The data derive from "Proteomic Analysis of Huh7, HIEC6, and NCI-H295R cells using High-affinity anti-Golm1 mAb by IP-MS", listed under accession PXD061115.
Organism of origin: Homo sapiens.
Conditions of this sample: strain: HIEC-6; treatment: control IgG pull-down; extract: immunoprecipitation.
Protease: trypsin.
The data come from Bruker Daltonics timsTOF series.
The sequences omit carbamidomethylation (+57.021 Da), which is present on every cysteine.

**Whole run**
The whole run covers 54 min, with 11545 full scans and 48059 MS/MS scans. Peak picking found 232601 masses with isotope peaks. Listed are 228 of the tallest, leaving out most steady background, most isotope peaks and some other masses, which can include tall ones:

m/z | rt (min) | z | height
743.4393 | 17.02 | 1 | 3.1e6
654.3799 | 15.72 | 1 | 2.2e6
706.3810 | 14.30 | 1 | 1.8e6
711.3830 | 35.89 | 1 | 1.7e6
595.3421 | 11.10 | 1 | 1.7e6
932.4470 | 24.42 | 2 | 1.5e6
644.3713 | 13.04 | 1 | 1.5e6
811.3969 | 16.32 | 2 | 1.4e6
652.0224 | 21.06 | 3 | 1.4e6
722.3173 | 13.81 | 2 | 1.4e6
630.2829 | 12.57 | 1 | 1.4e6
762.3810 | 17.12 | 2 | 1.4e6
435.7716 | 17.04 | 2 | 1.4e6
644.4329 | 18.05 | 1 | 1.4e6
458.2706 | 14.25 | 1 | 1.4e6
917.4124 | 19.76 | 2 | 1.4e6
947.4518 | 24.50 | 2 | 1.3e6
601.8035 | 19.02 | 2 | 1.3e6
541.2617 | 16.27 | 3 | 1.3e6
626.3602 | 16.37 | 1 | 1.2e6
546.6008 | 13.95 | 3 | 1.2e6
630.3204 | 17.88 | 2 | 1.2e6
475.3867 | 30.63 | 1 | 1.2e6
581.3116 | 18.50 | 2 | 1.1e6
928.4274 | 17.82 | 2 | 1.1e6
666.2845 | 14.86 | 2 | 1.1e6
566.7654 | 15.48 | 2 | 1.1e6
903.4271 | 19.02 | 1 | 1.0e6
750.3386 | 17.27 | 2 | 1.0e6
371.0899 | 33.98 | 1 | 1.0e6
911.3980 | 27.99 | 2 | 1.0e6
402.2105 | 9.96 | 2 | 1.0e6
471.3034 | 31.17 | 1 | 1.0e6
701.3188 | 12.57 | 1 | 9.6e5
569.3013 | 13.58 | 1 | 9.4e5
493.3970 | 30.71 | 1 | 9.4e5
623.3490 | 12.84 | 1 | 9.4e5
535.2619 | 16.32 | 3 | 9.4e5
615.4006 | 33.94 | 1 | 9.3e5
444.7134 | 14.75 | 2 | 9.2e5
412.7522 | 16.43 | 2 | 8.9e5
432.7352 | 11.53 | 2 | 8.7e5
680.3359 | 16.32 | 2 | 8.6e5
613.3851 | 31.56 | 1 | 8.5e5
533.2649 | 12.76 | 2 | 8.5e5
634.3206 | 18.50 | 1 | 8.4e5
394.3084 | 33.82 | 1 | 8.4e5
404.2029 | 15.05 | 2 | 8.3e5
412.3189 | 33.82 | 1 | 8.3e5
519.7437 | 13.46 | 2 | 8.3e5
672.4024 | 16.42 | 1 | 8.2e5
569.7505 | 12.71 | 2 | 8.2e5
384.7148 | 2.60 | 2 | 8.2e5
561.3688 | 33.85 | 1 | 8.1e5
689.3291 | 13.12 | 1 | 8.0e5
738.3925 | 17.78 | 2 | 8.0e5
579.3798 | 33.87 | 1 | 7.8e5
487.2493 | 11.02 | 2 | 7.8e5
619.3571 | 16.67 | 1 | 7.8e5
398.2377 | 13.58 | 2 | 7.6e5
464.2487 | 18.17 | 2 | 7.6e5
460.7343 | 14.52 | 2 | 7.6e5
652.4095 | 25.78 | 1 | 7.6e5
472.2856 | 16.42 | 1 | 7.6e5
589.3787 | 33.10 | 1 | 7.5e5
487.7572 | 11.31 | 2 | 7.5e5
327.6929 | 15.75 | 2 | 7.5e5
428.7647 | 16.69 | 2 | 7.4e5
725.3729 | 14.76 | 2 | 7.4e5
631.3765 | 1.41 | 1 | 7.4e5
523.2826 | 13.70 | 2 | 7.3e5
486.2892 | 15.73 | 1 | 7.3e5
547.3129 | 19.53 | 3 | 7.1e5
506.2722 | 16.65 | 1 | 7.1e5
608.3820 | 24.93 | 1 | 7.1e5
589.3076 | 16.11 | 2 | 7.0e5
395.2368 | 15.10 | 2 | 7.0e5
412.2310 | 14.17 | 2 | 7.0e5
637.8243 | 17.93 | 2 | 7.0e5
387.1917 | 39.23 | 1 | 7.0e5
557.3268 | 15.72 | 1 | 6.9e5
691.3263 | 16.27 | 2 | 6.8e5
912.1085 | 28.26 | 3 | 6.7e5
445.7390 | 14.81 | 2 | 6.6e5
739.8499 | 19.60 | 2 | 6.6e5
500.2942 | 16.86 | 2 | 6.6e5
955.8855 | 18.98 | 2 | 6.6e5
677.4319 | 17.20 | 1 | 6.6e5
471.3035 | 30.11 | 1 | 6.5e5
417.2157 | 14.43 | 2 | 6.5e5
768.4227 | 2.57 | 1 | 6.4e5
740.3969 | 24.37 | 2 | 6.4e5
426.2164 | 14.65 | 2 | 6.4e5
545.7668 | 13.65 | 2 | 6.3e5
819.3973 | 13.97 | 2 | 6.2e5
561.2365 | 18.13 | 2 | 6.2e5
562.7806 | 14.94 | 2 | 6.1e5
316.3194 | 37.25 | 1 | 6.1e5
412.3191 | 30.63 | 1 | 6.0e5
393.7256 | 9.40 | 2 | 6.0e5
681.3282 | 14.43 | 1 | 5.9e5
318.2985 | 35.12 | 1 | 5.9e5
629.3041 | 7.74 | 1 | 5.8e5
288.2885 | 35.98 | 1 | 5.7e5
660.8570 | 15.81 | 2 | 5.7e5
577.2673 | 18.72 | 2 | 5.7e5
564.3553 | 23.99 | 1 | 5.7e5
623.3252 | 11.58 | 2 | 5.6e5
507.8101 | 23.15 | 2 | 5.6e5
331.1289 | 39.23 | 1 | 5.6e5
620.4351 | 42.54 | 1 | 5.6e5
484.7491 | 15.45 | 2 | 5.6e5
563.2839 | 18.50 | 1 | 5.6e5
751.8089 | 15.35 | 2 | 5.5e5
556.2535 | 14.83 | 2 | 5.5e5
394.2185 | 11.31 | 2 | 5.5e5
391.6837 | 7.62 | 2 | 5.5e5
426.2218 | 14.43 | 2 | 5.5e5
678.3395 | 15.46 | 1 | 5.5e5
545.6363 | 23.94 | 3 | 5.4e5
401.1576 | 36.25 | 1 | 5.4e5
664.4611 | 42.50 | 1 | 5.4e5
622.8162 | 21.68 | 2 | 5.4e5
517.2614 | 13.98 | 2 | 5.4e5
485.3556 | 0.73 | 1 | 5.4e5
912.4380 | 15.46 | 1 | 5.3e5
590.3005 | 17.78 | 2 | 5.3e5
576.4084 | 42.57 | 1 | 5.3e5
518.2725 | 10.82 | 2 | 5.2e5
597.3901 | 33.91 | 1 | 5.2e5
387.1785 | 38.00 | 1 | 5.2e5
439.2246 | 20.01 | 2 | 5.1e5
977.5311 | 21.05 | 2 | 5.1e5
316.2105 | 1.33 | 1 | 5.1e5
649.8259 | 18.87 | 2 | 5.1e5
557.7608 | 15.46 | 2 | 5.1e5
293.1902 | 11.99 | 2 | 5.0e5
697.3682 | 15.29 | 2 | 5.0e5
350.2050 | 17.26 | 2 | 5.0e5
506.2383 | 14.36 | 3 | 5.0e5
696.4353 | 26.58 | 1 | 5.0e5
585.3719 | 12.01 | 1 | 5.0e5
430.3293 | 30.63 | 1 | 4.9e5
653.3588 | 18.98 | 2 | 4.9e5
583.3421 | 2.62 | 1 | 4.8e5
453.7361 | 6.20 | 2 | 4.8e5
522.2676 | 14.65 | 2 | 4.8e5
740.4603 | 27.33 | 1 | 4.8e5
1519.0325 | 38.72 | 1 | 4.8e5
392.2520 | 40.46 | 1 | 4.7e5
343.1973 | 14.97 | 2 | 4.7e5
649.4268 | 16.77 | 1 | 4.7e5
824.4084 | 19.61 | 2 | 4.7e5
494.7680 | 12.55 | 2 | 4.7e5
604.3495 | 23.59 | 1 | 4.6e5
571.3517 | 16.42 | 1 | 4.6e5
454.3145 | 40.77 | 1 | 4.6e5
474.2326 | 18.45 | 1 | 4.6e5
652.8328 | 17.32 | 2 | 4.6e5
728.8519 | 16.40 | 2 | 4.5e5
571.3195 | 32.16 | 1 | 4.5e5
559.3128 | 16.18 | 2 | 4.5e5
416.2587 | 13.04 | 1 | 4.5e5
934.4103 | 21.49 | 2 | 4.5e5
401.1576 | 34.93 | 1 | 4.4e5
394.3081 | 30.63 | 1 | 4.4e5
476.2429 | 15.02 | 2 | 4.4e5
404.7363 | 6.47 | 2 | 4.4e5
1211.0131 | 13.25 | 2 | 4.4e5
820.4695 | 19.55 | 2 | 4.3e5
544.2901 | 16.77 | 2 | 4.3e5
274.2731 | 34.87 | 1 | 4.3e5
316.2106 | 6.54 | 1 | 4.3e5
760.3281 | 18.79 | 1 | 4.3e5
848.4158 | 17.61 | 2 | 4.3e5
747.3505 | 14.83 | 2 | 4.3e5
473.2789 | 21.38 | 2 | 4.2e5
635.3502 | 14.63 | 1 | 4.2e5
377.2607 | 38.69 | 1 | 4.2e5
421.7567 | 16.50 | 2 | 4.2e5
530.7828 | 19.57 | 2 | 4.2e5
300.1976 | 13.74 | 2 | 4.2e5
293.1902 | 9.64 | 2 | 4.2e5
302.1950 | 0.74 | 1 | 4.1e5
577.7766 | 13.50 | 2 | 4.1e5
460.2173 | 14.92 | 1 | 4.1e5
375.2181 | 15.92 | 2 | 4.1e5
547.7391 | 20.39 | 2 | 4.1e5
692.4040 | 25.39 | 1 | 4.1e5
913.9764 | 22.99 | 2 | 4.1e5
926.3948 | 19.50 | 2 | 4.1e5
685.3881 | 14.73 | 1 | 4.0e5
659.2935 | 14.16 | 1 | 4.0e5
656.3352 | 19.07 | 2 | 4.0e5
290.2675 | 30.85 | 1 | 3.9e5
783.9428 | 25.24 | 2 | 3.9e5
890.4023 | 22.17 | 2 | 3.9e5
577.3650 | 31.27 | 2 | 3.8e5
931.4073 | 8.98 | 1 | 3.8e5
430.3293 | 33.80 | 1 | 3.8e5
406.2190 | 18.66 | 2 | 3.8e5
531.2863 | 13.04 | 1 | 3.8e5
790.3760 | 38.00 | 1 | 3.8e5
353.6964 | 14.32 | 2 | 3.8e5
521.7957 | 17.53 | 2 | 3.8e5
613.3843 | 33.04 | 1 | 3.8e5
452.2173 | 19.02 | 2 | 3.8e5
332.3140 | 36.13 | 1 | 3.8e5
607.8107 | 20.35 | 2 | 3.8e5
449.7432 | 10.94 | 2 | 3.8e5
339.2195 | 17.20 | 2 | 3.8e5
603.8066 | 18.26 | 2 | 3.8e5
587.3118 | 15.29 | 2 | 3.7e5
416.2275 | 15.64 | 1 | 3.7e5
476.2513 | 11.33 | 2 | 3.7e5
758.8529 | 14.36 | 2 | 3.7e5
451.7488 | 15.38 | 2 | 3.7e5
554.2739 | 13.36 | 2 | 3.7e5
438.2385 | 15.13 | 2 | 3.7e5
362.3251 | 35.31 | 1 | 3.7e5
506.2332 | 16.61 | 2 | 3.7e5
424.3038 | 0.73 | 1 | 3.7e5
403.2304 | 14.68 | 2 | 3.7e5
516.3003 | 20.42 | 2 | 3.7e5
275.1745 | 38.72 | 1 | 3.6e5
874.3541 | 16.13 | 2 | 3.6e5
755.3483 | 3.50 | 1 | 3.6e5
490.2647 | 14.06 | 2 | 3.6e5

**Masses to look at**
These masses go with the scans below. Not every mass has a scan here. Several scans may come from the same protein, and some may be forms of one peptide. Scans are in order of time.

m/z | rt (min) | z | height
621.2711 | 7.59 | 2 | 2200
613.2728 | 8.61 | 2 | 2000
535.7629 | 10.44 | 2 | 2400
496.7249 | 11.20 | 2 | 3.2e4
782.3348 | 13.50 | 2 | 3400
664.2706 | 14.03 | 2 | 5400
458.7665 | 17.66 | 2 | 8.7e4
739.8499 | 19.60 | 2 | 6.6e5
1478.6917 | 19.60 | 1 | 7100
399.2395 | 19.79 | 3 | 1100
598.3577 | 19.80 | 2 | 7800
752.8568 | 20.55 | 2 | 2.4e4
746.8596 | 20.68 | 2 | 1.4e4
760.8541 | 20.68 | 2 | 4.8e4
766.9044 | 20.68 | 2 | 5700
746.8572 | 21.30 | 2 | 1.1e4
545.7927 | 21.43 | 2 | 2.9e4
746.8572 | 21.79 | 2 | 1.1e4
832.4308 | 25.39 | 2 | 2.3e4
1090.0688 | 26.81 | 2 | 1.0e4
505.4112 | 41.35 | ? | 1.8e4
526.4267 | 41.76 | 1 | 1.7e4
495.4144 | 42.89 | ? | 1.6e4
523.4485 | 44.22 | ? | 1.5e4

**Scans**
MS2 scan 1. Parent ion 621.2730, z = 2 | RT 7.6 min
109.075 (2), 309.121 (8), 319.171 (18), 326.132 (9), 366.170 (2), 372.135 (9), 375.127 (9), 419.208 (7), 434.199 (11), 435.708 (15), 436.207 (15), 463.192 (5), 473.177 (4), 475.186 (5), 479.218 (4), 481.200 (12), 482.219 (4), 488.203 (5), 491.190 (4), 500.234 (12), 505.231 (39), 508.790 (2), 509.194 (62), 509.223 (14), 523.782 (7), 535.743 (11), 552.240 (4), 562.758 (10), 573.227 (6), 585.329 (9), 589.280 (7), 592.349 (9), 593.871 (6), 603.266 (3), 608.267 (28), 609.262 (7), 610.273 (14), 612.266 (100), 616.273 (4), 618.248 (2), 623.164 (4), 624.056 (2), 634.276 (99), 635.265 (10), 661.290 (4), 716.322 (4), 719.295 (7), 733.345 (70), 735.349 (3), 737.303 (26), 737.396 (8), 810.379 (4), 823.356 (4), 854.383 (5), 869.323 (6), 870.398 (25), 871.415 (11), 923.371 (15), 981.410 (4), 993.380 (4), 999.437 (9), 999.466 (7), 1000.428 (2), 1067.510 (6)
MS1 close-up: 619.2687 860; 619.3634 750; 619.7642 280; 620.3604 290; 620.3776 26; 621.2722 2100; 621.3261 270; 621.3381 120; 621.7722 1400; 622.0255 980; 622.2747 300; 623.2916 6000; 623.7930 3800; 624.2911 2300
Proposed peptide: [Acetyl]-EAEHVEADSGR
Confidence in the match: strong, 90%
Other contenders: n/a
Peaks accounted for:
319.171,y3+
434.199,y4+
505.231,y5+
634.276,y6+
733.345,y7+
870.398,y8+
435.708,y8++
999.437,y9+
500.234,y9++
535.743,y10++
372.135,b3+
509.194,b4+
608.267,b5+
737.303,b6+
923.371,b8+
488.203,y5-NH3+
616.273,y6-H2O+
716.322,y7-NH3+
491.190,b4-H2O+
719.295,b6-H2O+
481.200,a4+
612.266,p-H2O++
436.207,y8++ M+1

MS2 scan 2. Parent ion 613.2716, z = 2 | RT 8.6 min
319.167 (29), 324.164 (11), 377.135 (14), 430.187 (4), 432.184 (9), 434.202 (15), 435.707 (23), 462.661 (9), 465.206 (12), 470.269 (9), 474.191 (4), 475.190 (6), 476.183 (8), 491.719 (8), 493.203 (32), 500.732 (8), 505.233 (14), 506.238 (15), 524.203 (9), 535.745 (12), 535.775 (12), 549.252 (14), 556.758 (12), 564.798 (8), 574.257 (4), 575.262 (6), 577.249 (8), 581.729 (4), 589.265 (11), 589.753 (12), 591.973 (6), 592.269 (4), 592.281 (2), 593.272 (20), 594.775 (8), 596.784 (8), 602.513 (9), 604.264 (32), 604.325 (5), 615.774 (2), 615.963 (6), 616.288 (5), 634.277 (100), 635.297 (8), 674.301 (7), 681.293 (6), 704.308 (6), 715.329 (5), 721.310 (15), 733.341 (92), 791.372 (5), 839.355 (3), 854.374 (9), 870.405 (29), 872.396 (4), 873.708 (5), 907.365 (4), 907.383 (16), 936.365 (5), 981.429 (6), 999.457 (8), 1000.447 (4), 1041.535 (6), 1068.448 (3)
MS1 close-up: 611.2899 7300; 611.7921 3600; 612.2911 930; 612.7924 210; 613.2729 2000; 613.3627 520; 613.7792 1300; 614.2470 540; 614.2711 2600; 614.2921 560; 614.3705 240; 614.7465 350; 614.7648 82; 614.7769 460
Against scan 1, the neutral mass is about 16.00 Da lighter. Recurring here: that scan's y4+, y5+, y6+, y7+, y8+, y8++, y9+ and y10++. Moved by the same mass: that scan's b4+ to 493.203, b5+ to 592.269, b6+ to 721.310, b8+ to 907.383.
Proposed peptide: [Delta:H(2)C(2)]-EAEHVEADSGR
Confidence in the match: strong, 85%
Other contenders: n/a
Peaks accounted for:
319.167,y3+
434.202,y4+
505.233,y5+
634.277,y6+
733.341,y7+
870.405,y8+
435.707,y8++
999.457,y9+
535.745,y10++
493.203,b4+
592.269,b5+
721.310,b6+
907.383,b8+
715.329,y7-H2O+
981.429,y9-H2O+
491.719,y9-NH3++
475.190,b4-H2O+
574.257,b5-H2O+
465.206,a4+
604.264,p-H2O++

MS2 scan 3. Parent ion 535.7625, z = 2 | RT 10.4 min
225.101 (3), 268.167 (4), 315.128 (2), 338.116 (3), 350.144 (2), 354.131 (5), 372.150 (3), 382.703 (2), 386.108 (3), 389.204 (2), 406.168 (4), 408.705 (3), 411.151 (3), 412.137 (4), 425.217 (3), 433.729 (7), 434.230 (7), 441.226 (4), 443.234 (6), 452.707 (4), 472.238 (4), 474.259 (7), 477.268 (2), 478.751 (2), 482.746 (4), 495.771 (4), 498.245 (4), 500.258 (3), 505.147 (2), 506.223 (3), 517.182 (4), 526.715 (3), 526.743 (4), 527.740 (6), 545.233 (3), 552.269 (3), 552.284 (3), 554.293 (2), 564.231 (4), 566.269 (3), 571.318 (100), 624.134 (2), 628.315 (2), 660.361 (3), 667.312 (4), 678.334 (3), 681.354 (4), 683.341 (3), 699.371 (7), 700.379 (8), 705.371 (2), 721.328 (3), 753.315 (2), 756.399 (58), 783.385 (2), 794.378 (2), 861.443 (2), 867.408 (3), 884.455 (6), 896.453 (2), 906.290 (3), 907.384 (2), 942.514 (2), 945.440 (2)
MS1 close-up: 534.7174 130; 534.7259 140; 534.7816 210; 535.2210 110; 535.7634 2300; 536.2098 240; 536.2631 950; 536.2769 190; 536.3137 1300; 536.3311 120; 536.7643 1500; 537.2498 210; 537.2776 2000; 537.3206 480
Proposed peptide: DAQGQPGLER
Confidence in the match: very strong, 99%
Other contenders: n/a
Peaks accounted for:
474.259,y4+
571.318,y5+
699.371,y6+
756.399,y7+
884.455,y8+
315.128,b3+
372.150,b4+
554.293,y5-NH3+
433.729,y8-H2O++
268.167,internal-PGL
434.230,y8-H2O++ M+1

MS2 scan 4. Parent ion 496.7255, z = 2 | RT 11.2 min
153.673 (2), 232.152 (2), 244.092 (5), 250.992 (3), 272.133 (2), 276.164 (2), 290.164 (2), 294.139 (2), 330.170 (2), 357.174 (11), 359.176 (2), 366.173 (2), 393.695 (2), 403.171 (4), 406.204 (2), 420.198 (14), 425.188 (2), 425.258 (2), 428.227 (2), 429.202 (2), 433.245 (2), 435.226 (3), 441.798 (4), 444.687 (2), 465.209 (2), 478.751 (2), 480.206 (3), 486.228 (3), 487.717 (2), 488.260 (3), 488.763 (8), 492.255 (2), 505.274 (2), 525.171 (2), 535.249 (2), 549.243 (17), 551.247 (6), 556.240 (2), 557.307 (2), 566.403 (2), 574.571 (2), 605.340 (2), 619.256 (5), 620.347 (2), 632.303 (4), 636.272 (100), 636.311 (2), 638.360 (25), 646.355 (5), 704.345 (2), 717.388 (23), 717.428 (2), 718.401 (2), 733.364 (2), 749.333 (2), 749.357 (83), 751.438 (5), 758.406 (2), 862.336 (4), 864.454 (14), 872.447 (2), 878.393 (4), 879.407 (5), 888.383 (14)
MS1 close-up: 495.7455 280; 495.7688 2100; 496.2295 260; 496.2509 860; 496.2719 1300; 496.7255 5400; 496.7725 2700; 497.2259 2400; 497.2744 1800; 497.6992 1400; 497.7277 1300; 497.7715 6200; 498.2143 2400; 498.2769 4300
Proposed peptide: NEISEMNR
Confidence in the match: very strong, 99%
Other contenders: n/a
Peaks accounted for:
420.198,y3+
549.243,y4+
636.272,y5+
749.357,y6+
878.393,y7+
244.092,b2+
357.174,b3+
272.133,y2-NH3+
403.171,y3-NH3+
619.256,y5-NH3+
366.173,y6-H2O++
487.717,p-H2O++

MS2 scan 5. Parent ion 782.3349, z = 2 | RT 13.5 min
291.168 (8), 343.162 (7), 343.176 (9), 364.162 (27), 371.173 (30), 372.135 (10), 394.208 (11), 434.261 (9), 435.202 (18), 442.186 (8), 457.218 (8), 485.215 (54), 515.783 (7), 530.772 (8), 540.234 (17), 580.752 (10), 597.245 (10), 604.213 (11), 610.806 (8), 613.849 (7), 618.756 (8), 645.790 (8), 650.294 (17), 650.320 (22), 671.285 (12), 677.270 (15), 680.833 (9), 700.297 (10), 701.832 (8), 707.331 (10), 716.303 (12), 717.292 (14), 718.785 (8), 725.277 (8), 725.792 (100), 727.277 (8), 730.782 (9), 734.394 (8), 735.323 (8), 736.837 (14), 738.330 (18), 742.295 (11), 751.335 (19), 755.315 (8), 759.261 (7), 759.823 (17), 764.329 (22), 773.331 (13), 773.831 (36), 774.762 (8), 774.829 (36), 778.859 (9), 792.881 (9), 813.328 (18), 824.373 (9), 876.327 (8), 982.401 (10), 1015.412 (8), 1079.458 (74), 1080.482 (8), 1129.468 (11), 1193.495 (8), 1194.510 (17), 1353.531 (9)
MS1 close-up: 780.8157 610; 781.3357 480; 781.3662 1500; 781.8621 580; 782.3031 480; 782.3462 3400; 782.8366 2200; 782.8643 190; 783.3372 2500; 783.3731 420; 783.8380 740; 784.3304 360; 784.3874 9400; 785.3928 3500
Proposed peptide: LPCNPCATTNACGK
Confidence in the match: very strong, 99%
Other contenders: n/a
Peaks accounted for:
364.162,y3+
435.202,y4+
650.294,y6+
751.335,y7+
982.401,y9+
1079.458,y10+
540.234,y10++
1193.495,y11+
597.245,y11++
1353.531,y12+
677.270,y12++
725.792,y13++
371.173,b3+
485.215,b4+
742.295,b6+
813.328,b7+
1015.412,b9+
1129.468,b10+
717.292,y13-NH3++
725.277,b6-NH3+
343.176,a3+
457.218,a4+
773.331,p-H2O++
773.831,p-NH3++

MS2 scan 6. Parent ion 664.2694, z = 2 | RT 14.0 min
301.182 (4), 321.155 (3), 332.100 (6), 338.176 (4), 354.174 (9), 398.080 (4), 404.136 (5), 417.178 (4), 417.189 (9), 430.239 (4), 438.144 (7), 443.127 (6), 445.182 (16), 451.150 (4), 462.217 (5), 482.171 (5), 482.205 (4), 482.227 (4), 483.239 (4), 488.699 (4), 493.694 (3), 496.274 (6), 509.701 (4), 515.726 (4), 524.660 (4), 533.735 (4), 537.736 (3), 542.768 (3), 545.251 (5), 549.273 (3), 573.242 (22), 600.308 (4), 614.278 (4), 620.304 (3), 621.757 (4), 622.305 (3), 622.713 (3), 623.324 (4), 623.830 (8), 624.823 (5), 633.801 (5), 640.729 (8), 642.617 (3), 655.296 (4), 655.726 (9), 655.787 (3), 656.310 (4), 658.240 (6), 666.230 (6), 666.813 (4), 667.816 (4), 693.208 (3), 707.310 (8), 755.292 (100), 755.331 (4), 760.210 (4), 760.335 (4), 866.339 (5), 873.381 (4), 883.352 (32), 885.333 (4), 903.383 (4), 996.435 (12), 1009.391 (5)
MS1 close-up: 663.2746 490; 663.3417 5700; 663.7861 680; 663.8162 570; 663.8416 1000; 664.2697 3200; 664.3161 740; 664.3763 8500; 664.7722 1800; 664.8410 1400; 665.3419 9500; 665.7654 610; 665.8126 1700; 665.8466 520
Proposed peptide: GGGCLQPCCYR
Confidence in the match: very strong, 99%
Other contenders: n/a
Peaks accounted for:
338.176,y2+
658.240,y4+
755.292,y5+
883.352,y6+
996.435,y7+
332.100,b4+
445.182,b5+
573.242,b6+
321.155,y2-NH3+
417.189,a5+
545.251,a6+

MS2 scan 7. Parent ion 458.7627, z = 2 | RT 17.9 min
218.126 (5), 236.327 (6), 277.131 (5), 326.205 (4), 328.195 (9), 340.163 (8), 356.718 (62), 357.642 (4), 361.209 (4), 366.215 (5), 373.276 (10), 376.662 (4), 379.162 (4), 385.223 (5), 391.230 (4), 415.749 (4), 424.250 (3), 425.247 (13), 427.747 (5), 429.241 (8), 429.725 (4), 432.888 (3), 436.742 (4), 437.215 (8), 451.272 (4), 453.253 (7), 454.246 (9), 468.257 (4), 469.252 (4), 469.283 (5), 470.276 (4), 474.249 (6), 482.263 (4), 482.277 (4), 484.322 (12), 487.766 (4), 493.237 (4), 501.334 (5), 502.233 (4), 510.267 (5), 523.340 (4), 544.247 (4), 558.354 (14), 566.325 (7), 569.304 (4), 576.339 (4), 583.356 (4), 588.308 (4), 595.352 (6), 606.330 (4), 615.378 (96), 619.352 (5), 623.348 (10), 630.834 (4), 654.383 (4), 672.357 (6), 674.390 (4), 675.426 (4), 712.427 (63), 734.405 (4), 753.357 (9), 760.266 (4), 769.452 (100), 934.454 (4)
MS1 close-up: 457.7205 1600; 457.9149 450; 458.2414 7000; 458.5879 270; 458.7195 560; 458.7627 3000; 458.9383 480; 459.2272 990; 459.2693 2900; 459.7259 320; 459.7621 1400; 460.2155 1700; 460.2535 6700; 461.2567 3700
Proposed peptide: FGPGGQLIK
Confidence in the match: very strong, 99%
Other contenders: n/a
Peaks accounted for:
373.276,y3+
501.334,y4+
558.354,y5+
615.378,y6+
712.427,y7+
356.718,y7++
769.452,y8+
385.223,y8++
544.247,b6+
566.325,internal-PGGQLI

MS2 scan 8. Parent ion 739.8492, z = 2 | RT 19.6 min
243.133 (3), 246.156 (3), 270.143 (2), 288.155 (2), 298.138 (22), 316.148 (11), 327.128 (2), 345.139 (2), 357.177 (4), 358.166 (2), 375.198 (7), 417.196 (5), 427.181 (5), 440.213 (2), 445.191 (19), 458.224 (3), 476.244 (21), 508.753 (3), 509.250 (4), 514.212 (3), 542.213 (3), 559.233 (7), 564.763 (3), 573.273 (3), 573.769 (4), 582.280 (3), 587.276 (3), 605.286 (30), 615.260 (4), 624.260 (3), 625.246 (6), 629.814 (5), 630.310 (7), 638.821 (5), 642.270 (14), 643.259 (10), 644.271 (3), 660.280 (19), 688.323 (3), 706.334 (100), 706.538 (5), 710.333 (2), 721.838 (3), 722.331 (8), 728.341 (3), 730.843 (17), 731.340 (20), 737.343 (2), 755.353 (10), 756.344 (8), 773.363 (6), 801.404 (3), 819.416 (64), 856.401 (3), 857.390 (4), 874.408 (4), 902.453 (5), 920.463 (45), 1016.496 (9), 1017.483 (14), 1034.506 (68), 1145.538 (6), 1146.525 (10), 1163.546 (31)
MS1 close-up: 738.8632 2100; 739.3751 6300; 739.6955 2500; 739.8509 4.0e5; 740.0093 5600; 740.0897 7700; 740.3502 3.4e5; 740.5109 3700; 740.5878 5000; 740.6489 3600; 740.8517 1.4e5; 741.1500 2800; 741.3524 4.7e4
Proposed peptide: DSLENTLTETEAR
Confidence in the match: very strong, 99%
Other contenders: n/a
Peaks accounted for:
246.156,y2+
375.198,y3+
476.244,y4+
605.286,y5+
706.334,y6+
819.416,y7+
920.463,y8+
1034.506,y9+
1163.546,y10+
582.280,y10++
638.821,y11++
316.148,b3+
445.191,b4+
559.233,b5+
660.280,b6+
773.363,b7+
874.408,b8+
587.276,y5-H2O+
688.323,y6-H2O+
801.404,y7-H2O+
902.453,y8-H2O+
1016.496,y9-H2O+
1017.483,y9-NH3+
508.753,y9-H2O++
1145.538,y10-H2O+
1146.525,y10-NH3+
573.273,y10-H2O++
573.769,y10-NH3++
629.814,y11-H2O++
630.310,y11-NH3++
298.138,b3-H2O+
427.181,b4-H2O+
642.270,b6-H2O+
643.259,b6-NH3+
755.353,b7-H2O+
756.344,b7-NH3+
856.401,b8-H2O+
857.390,b8-NH3+
288.155,a3+
417.196,a4+
730.843,p-H2O++
731.340,p-NH3++
243.133,internal-LE
327.128,internal-ENT-H2O
345.139,internal-ENT
357.177,internal-LEN
458.224,internal-LENT
509.250,y9-H2O++ M+1

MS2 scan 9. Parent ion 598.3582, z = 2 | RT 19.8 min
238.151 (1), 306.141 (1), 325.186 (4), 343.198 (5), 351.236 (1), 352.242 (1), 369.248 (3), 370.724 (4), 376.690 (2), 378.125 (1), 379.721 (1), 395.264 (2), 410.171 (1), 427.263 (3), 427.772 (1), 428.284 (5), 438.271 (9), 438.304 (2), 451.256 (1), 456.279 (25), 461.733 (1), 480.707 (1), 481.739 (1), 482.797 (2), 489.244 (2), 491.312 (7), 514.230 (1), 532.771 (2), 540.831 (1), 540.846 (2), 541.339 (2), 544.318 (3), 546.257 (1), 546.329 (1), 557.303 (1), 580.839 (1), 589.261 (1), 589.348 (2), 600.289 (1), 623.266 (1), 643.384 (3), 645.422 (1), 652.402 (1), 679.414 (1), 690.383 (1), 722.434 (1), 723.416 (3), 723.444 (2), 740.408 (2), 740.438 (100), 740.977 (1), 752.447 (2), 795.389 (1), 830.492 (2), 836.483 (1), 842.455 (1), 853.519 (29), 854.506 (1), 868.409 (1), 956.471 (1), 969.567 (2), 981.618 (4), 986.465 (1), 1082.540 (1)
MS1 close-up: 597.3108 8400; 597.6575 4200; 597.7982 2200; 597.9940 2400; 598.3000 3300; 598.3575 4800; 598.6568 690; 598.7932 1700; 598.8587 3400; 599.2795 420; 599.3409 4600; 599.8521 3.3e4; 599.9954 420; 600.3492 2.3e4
Proposed peptide: DVKLPVQLQR
Confidence in the match: very strong, 99%
Other contenders: n/a
Peaks accounted for:
544.318,y4+
643.384,y5+
740.438,y6+
370.724,y6++
853.519,y7+
427.263,y7++
981.618,y8+
491.312,y8++
540.846,y9++
343.198,b3+
456.279,b4+
652.402,b6+
723.416,y6-NH3+
836.483,y7-NH3+
482.797,y8-NH3++
325.186,b3-H2O+
438.271,b4-H2O+
428.284,a4+
589.348,p-H2O++
438.304,internal-VKLP

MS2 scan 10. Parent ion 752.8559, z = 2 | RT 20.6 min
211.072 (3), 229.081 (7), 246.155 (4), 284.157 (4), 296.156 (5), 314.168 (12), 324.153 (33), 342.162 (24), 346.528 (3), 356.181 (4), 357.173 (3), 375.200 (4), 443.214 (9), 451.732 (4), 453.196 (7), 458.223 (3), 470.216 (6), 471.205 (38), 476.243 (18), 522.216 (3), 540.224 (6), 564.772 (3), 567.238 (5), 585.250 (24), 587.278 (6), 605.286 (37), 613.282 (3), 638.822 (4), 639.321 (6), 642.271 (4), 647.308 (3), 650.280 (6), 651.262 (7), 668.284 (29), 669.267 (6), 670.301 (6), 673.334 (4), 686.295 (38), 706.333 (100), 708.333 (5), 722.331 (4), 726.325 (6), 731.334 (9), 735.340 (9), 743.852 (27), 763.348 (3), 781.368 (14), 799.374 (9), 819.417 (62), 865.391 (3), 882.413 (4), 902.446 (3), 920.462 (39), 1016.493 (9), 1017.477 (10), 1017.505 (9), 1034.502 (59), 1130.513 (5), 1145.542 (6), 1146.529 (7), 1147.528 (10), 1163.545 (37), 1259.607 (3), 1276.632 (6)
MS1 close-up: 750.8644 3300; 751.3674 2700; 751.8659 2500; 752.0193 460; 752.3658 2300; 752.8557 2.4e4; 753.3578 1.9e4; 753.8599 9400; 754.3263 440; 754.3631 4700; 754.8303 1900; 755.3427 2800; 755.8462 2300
Compared with scan 8, this peptide measures about 26.01 Da heavier. Shared peaks include that scan's y4+, y5+, y6+, y7+, y8+, y9+, y10+ and y11++. Shifted by that mass: scan 8's b3+ to 342.162, b4+ to 471.205, b5+ to 585.250, b6+ to 686.295, b7+ to 799.374.
Proposed peptide: [Delta:H(2)C(2)]-DSLENTLTETEAR
Confidence in the match: strong, 85%
Other contenders: n/a
Peaks accounted for:
246.155,y2+
375.200,y3+
476.243,y4+
605.286,y5+
706.333,y6+
819.417,y7+
920.462,y8+
1034.502,y9+
1163.545,y10+
1276.632,y11+
638.822,y11++
229.081,b2+
342.162,b3+
471.205,b4+
585.250,b5+
686.295,b6+
799.374,b7+
1130.513,b10+
587.278,y5-H2O+
902.446,y8-H2O+
451.732,y8-H2O++
1016.493,y9-H2O+
1017.477,y9-NH3+
1145.542,y10-H2O+
1146.529,y10-NH3+
1259.607,y11-NH3+
673.334,y12-H2O++
211.072,b2-H2O+
324.153,b3-H2O+
453.196,b4-H2O+
567.238,b5-H2O+
668.284,b6-H2O+
669.267,b6-NH3+
781.368,b7-H2O+
882.413,b8-H2O+
314.168,a3+
443.214,a4+
743.852,p-H2O++
357.173,internal-LEN
458.223,internal-LENT
639.321,y11++ M+1
1017.505,y9-H2O+ M+1

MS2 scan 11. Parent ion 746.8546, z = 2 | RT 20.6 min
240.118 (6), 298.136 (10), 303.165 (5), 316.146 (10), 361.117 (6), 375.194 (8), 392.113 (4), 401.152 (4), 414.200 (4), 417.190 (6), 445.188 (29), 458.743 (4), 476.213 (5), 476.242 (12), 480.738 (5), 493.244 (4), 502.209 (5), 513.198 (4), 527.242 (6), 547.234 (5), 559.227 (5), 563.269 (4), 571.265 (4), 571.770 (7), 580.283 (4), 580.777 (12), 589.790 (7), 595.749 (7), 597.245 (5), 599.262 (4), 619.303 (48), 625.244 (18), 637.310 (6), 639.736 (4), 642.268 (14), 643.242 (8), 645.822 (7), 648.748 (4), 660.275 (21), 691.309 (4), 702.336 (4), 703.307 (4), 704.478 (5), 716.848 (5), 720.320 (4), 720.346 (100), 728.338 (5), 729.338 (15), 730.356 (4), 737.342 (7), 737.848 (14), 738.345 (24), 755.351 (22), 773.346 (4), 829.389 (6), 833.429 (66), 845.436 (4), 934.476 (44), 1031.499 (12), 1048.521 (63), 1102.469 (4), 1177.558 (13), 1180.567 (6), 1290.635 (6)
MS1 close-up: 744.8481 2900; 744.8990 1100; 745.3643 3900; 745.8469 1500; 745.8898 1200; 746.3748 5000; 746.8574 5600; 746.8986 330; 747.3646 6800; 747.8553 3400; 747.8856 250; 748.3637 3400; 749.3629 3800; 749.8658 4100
Relative to scan 8, the neutral mass is about 14.01 Da heavier. Shared peaks include that scan's b3+, b4+, b5+, b6+, y3+ and y4+. Shifted by that mass: scan 8's y5+ to 619.303, y6+ to 720.346, y7+ to 833.429, y8+ to 934.476, y9+ to 1048.521.
Proposed peptide: DSLENTLTE[Methyl]TEAR
Confidence in the match: strong, 90%
Other contenders: n/a
Peaks accounted for:
375.194,y3+
476.242,y4+
619.303,y5+
720.346,y6+
833.429,y7+
934.476,y8+
1048.521,y9+
1177.558,y10+
1290.635,y11+
645.822,y11++
316.146,b3+
445.188,b4+
559.227,b5+
660.275,b6+
702.336,y6-H2O+
1031.499,y9-NH3+
580.283,y10-H2O++
580.777,y10-NH3++
637.310,y11-NH3++
298.136,b3-H2O+
642.268,b6-H2O+
643.242,b6-NH3+
755.351,b7-H2O+
417.190,a4+
737.848,p-H2O++
738.345,p-NH3++

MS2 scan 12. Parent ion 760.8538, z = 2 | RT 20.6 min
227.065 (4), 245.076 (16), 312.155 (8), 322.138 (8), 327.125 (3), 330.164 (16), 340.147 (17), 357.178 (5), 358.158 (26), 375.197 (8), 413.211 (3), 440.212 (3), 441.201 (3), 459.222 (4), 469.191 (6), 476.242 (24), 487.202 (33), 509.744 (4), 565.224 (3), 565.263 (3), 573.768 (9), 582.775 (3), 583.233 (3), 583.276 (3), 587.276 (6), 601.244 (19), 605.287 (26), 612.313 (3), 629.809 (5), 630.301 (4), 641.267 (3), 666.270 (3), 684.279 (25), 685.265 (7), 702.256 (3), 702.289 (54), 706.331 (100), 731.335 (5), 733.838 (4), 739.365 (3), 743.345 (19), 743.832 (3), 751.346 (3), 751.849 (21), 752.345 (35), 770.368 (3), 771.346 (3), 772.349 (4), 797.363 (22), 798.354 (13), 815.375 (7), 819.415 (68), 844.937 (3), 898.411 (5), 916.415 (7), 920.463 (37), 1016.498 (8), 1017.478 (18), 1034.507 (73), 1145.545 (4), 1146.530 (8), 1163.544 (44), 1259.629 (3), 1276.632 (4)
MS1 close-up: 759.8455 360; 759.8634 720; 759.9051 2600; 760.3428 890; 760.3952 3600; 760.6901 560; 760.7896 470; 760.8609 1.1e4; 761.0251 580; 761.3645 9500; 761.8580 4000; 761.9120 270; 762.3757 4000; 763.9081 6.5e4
Relative to scan 8, this peptide measures about 42.01 Da heavier. The peaks in common include that scan's y3+, y4+, y5+, y6+, y7+, y8+, y9+ and y10+. Moved by the same mass: that scan's b3+ to 358.158, b4+ to 487.202, b5+ to 601.244, b6+ to 702.289, b7+ to 815.375.
Proposed peptide: [Acetyl]-DSLENTLTETEAR
Confidence in the match: strong, 85%
Other contenders: n/a
Peaks accounted for:
375.197,y3+
476.242,y4+
605.287,y5+
706.331,y6+
819.415,y7+
920.463,y8+
1034.507,y9+
1163.544,y10+
1276.632,y11+
245.076,b2+
358.158,b3+
487.202,b4+
601.244,b5+
702.289,b6+
815.375,b7+
916.415,b8+
459.222,y4-NH3+
587.276,y5-H2O+
1016.498,y9-H2O+
1017.478,y9-NH3+
1145.545,y10-H2O+
573.768,y10-NH3++
629.809,y11-H2O++
630.301,y11-NH3++
227.065,b2-H2O+
340.147,b3-H2O+
469.191,b4-H2O+
583.233,b5-H2O+
684.279,b6-H2O+
685.265,b6-NH3+
797.363,b7-H2O+
798.354,b7-NH3+
898.411,b8-H2O+
330.164,a3+
751.849,p-H2O++
752.345,p-NH3++
357.178,internal-LEN

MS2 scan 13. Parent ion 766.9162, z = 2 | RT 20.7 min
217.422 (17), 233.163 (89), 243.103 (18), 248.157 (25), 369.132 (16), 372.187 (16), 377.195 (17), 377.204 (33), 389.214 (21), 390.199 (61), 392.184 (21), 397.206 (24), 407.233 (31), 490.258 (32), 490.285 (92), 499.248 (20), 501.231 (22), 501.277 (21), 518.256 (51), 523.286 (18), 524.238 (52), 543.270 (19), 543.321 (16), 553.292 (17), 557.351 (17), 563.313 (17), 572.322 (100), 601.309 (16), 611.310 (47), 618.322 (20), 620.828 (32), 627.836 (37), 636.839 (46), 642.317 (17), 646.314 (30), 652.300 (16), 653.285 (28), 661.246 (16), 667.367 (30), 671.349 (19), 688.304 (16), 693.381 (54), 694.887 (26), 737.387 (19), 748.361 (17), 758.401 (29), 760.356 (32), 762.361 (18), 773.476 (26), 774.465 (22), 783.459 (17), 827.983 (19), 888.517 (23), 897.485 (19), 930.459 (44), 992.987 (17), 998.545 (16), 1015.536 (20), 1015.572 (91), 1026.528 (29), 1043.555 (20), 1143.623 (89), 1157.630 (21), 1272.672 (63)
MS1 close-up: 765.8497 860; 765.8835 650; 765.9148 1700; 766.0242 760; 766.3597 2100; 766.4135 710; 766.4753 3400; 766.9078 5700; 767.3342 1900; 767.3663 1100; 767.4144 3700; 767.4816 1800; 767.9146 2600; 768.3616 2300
Proposed peptide: FLEQQNK[Acetyl]LLETK
Confidence in the match: moderate, 75%
Other contenders: n/a
Peaks accounted for:
248.157,y2+
377.204,y3+
490.285,y4+
773.476,y6+
1015.572,y8+
1143.623,y9+
572.322,y9++
1272.672,y10+
636.839,y10++
693.381,y11++
390.199,b3+
518.256,b4+
646.314,b5+
760.356,b6+
930.459,b7+
1043.555,b8+
998.545,y8-NH3+
563.313,y9-H2O++
627.836,y10-H2O++
372.187,b3-H2O+
501.231,b4-NH3+
1026.528,b8-NH3+
233.163,a2+
618.322,a5+
758.401,p-NH3++
499.248,internal-LEQQ

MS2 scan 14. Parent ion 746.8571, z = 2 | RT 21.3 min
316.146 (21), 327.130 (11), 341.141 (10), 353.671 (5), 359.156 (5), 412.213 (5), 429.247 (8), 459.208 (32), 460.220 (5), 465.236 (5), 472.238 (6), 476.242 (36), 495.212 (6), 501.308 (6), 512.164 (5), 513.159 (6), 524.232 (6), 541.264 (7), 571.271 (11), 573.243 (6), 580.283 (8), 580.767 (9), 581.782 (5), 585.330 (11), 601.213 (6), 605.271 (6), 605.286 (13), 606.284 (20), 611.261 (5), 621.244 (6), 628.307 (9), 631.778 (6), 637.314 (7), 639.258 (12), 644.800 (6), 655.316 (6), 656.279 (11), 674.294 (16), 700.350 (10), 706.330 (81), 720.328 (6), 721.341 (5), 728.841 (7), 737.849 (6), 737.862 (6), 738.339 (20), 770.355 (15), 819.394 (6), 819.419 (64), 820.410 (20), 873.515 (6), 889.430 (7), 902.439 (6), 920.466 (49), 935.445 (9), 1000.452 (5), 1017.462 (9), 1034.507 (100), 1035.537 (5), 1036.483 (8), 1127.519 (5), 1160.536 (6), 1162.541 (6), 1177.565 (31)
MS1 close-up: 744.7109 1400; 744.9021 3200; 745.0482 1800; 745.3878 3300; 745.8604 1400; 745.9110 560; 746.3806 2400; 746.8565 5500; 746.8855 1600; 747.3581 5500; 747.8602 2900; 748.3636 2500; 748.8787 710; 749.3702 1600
The same precursor as scan 11. A modification may sit on another residue here, which would move the fragments between the two sites. Recurring here: that scan's b3+, y4+ and y10+.
Proposed peptide: DSLE[Methyl]NTLTETEAR
Confidence in the match: strong, 90%
Other contenders: n/a
Peaks accounted for:
476.242,y4+
605.286,y5+
706.330,y6+
353.671,y6++
819.419,y7+
920.466,y8+
1034.507,y9+
1177.565,y10+
316.146,b3+
459.208,b4+
573.243,b5+
674.294,b6+
1017.462,b9+
1160.536,y10-NH3+
580.283,y10-H2O++
580.767,y10-NH3++
637.314,y11-NH3++
656.279,b6-H2O+
770.355,b7-NH3+
1000.452,b9-NH3+
737.849,p-H2O++
738.339,p-NH3++
341.141,internal-E[Methyl]NT-H2O
359.156,internal-E[Methyl]NT
472.238,internal-LE[Methyl]NT

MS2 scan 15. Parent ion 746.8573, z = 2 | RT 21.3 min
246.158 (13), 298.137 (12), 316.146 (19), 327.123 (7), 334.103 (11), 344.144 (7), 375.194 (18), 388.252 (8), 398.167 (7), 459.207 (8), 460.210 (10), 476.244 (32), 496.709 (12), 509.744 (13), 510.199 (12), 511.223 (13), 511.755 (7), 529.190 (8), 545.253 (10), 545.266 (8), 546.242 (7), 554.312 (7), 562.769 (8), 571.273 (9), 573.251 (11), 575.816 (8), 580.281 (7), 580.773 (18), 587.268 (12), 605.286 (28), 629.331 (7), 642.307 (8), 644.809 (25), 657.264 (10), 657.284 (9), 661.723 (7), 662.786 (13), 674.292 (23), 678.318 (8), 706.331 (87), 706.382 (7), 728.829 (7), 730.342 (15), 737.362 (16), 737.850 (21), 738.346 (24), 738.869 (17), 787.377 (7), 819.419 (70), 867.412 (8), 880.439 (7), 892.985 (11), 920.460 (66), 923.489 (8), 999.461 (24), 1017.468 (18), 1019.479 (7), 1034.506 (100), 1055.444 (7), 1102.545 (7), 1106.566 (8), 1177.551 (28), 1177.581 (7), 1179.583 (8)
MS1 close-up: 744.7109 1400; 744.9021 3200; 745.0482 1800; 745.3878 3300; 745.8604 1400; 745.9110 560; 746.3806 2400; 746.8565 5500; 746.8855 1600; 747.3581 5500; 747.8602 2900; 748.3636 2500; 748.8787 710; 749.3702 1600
The same precursor as scan 14 and at about the same time. Shared peaks include that scan's b9+, y4+, y5+, y6+, y7+, y8+, y9+ and y10+.
Proposed peptide: DSLE[Methyl]NTLTETEAR
Confidence in the match: strong, 90%
Other contenders: n/a
Peaks accounted for:
246.158,y2+
375.194,y3+
476.244,y4+
605.286,y5+
706.331,y6+
819.419,y7+
920.460,y8+
1034.506,y9+
1177.581,y10+
316.146,b3+
459.207,b4+
573.251,b5+
674.292,b6+
787.377,b7+
1017.468,b9+
587.268,y5-H2O+
580.281,y10-H2O++
580.773,y10-NH3++
298.137,b3-H2O+
657.264,b6-NH3+
999.461,b9-H2O+
545.253,a5+
737.850,p-H2O++
738.346,p-NH3++

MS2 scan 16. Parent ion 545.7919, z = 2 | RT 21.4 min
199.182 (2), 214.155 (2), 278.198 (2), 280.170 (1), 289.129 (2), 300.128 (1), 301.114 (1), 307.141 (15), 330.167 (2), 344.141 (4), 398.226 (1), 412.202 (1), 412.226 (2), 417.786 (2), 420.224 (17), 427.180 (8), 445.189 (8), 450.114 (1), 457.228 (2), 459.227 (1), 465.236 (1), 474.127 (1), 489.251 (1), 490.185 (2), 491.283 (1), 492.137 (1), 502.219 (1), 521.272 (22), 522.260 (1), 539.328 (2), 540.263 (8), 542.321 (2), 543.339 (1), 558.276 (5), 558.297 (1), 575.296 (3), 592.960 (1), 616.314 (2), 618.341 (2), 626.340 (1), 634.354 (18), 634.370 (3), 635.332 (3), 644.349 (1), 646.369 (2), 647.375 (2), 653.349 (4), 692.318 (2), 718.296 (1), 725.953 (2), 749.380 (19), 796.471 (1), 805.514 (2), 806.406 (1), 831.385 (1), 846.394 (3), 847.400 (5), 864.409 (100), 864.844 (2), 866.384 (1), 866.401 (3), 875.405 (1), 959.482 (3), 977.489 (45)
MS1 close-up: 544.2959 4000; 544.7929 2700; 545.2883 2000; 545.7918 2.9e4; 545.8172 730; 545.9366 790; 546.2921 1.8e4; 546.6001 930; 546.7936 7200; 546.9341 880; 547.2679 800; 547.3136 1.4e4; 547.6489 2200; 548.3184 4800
Proposed peptide: ILDDLTLCK
Confidence in the match: very strong, 99%
Other contenders: n/a
Peaks accounted for:
307.141,y2+
420.224,y3+
521.272,y4+
634.354,y5+
749.380,y6+
864.409,y7+
977.489,y8+
489.251,y8++
457.228,b4+
289.129,y2-H2O+
846.394,y7-H2O+
959.482,y8-H2O+
653.349,b6-H2O+
199.182,a2+
344.141,internal-LDD
445.189,internal-DDLT

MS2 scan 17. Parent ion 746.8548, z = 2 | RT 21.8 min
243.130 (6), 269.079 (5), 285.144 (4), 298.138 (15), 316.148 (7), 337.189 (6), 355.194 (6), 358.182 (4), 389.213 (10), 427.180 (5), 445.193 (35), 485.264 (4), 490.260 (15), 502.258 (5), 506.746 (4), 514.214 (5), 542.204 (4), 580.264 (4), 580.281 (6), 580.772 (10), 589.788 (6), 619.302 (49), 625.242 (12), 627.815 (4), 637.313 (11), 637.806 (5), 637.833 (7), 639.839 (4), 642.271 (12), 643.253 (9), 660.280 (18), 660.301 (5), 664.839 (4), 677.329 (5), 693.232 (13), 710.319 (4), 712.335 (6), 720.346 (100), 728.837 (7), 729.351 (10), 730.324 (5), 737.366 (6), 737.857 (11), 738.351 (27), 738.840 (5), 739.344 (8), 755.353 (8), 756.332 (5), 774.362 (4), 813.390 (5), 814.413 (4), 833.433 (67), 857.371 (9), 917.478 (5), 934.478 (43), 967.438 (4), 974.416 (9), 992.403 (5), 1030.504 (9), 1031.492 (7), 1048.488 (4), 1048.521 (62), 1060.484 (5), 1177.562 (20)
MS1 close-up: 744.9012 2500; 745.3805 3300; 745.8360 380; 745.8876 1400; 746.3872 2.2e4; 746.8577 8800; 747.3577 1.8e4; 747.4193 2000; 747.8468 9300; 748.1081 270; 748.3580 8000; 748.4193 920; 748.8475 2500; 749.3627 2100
Same precursor as scan 11. A modification may sit on another residue here, which would move the fragments between the two sites. The peaks in common include that scan's b4+, b6+, y5+, y6+, y7+, y8+, y9+ and y10+.
Proposed peptide: DSLENTLTETE[Methyl]AR
Confidence in the match: moderate, 80%
Other contenders: DSLENTLTETEAR[Methyl] (very weak, 5%)
The peaks do not settle the modification site.
Peaks accounted for (best match):
389.213,y3+
490.260,y4+
619.302,y5+
720.346,y6+
833.433,y7+
934.478,y8+
1048.521,y9+
1177.562,y10+
316.148,b3+
445.193,b4+
660.280,b6+
1030.504,y9-H2O+
1031.492,y9-NH3+
580.281,y10-H2O++
580.772,y10-NH3++
637.313,y11-NH3++
298.138,b3-H2O+
427.180,b4-H2O+
542.204,b5-NH3+
642.271,b6-H2O+
643.253,b6-NH3+
755.353,b7-H2O+
756.332,b7-NH3+
737.857,p-H2O++

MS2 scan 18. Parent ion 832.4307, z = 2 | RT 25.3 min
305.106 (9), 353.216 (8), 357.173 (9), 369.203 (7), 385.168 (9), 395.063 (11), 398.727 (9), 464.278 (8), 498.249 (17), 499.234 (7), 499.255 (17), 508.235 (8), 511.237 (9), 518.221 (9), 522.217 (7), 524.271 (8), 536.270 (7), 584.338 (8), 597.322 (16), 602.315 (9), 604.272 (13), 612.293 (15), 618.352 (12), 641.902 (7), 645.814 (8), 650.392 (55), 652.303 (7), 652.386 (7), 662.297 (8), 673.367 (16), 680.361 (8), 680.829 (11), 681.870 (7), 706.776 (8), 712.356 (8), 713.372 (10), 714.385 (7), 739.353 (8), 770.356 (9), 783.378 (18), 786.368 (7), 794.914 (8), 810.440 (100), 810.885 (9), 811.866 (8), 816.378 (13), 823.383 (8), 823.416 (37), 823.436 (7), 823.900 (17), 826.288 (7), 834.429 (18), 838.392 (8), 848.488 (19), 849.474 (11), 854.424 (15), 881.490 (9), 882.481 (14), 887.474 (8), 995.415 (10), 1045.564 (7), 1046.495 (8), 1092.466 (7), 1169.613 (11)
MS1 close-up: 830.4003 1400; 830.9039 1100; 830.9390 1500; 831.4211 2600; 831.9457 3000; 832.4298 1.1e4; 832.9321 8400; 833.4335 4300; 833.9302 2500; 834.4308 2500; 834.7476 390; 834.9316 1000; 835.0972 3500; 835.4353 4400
Proposed peptide: [Acetyl]-LNVEVDAAPPVDLNR
Confidence in the match: very weak, 35%
Other contenders: n/a
Peaks accounted for:
810.440,y7+
881.490,y8+
498.249,b4+
597.322,b5+
712.356,b6+
783.378,b7+
854.424,b8+
499.255,y4-H2O+
823.436,p-H2O++
357.173,internal-VDAA

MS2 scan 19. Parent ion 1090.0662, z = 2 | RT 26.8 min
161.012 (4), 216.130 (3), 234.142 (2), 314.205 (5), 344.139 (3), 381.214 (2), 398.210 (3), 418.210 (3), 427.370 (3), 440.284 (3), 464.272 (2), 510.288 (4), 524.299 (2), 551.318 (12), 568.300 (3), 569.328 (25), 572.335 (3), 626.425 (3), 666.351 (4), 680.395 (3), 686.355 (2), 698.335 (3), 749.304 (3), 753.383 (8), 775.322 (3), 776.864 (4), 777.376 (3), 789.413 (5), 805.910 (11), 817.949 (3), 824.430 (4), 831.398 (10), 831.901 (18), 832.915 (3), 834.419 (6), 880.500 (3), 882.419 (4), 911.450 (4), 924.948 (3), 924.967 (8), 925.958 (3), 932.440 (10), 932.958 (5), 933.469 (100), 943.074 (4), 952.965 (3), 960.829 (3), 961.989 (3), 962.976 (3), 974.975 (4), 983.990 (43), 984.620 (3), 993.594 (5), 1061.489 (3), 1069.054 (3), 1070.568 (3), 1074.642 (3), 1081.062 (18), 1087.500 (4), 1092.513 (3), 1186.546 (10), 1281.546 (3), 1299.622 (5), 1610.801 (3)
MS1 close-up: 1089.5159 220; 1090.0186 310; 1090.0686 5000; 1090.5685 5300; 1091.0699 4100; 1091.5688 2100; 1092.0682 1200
Proposed peptide: none found

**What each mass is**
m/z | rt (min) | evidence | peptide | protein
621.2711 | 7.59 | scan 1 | [Acetyl]-EAEHVEADSGR | -
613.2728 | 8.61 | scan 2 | [Delta:H(2)C(2)]-EAEHVEADSGR | -
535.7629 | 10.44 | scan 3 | DAQGQPGLER | SEC16A
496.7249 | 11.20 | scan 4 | NEISEMNR | KRT7 (or a close relative)
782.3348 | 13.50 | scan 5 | LPCNPCATTNACGK | -
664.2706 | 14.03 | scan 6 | GGGCLQPCCYR | -
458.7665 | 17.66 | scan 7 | FGPGGQLIK | SEC16A
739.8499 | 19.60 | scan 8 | DSLENTLTETEAR | -
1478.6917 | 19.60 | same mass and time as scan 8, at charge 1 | DSLENTLTETEAR | -
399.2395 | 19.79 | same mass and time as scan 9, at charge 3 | DVKLPVQLQR | STOM
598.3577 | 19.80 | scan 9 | DVKLPVQLQR | STOM
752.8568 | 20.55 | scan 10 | [Delta:H(2)C(2)]-DSLENTLTETEAR | -
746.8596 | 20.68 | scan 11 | DSLENTLTE[Methyl]TEAR | -
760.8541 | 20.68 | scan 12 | [Acetyl]-DSLENTLTETEAR | -
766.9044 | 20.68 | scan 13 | FLEQQNK[Acetyl]LLETK (uncertain) | KRT7 (or a close relative), if the peptide is right
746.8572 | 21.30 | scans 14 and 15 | DSLE[Methyl]NTLTETEAR | -
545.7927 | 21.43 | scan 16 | ILDDLTLCK | KRT35 (or a close relative), a contaminant
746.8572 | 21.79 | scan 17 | DSLENTLTETE[Methyl]AR (site uncertain) | -
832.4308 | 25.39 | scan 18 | [Acetyl]-LNVEVDAAPPVDLNR (only a guess) | KRT35 (or a close relative), a contaminant, if the peptide is right
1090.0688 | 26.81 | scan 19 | no label | -
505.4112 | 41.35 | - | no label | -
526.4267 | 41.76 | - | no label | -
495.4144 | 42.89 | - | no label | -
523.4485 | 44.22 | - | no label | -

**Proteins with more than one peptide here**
- Scans 3 and 7: 2 peptides of Protein transport protein Sec16A (SEC16A, O15027). These scans cover residues 1047-1056 and 1454-1462 of its 2357 residues.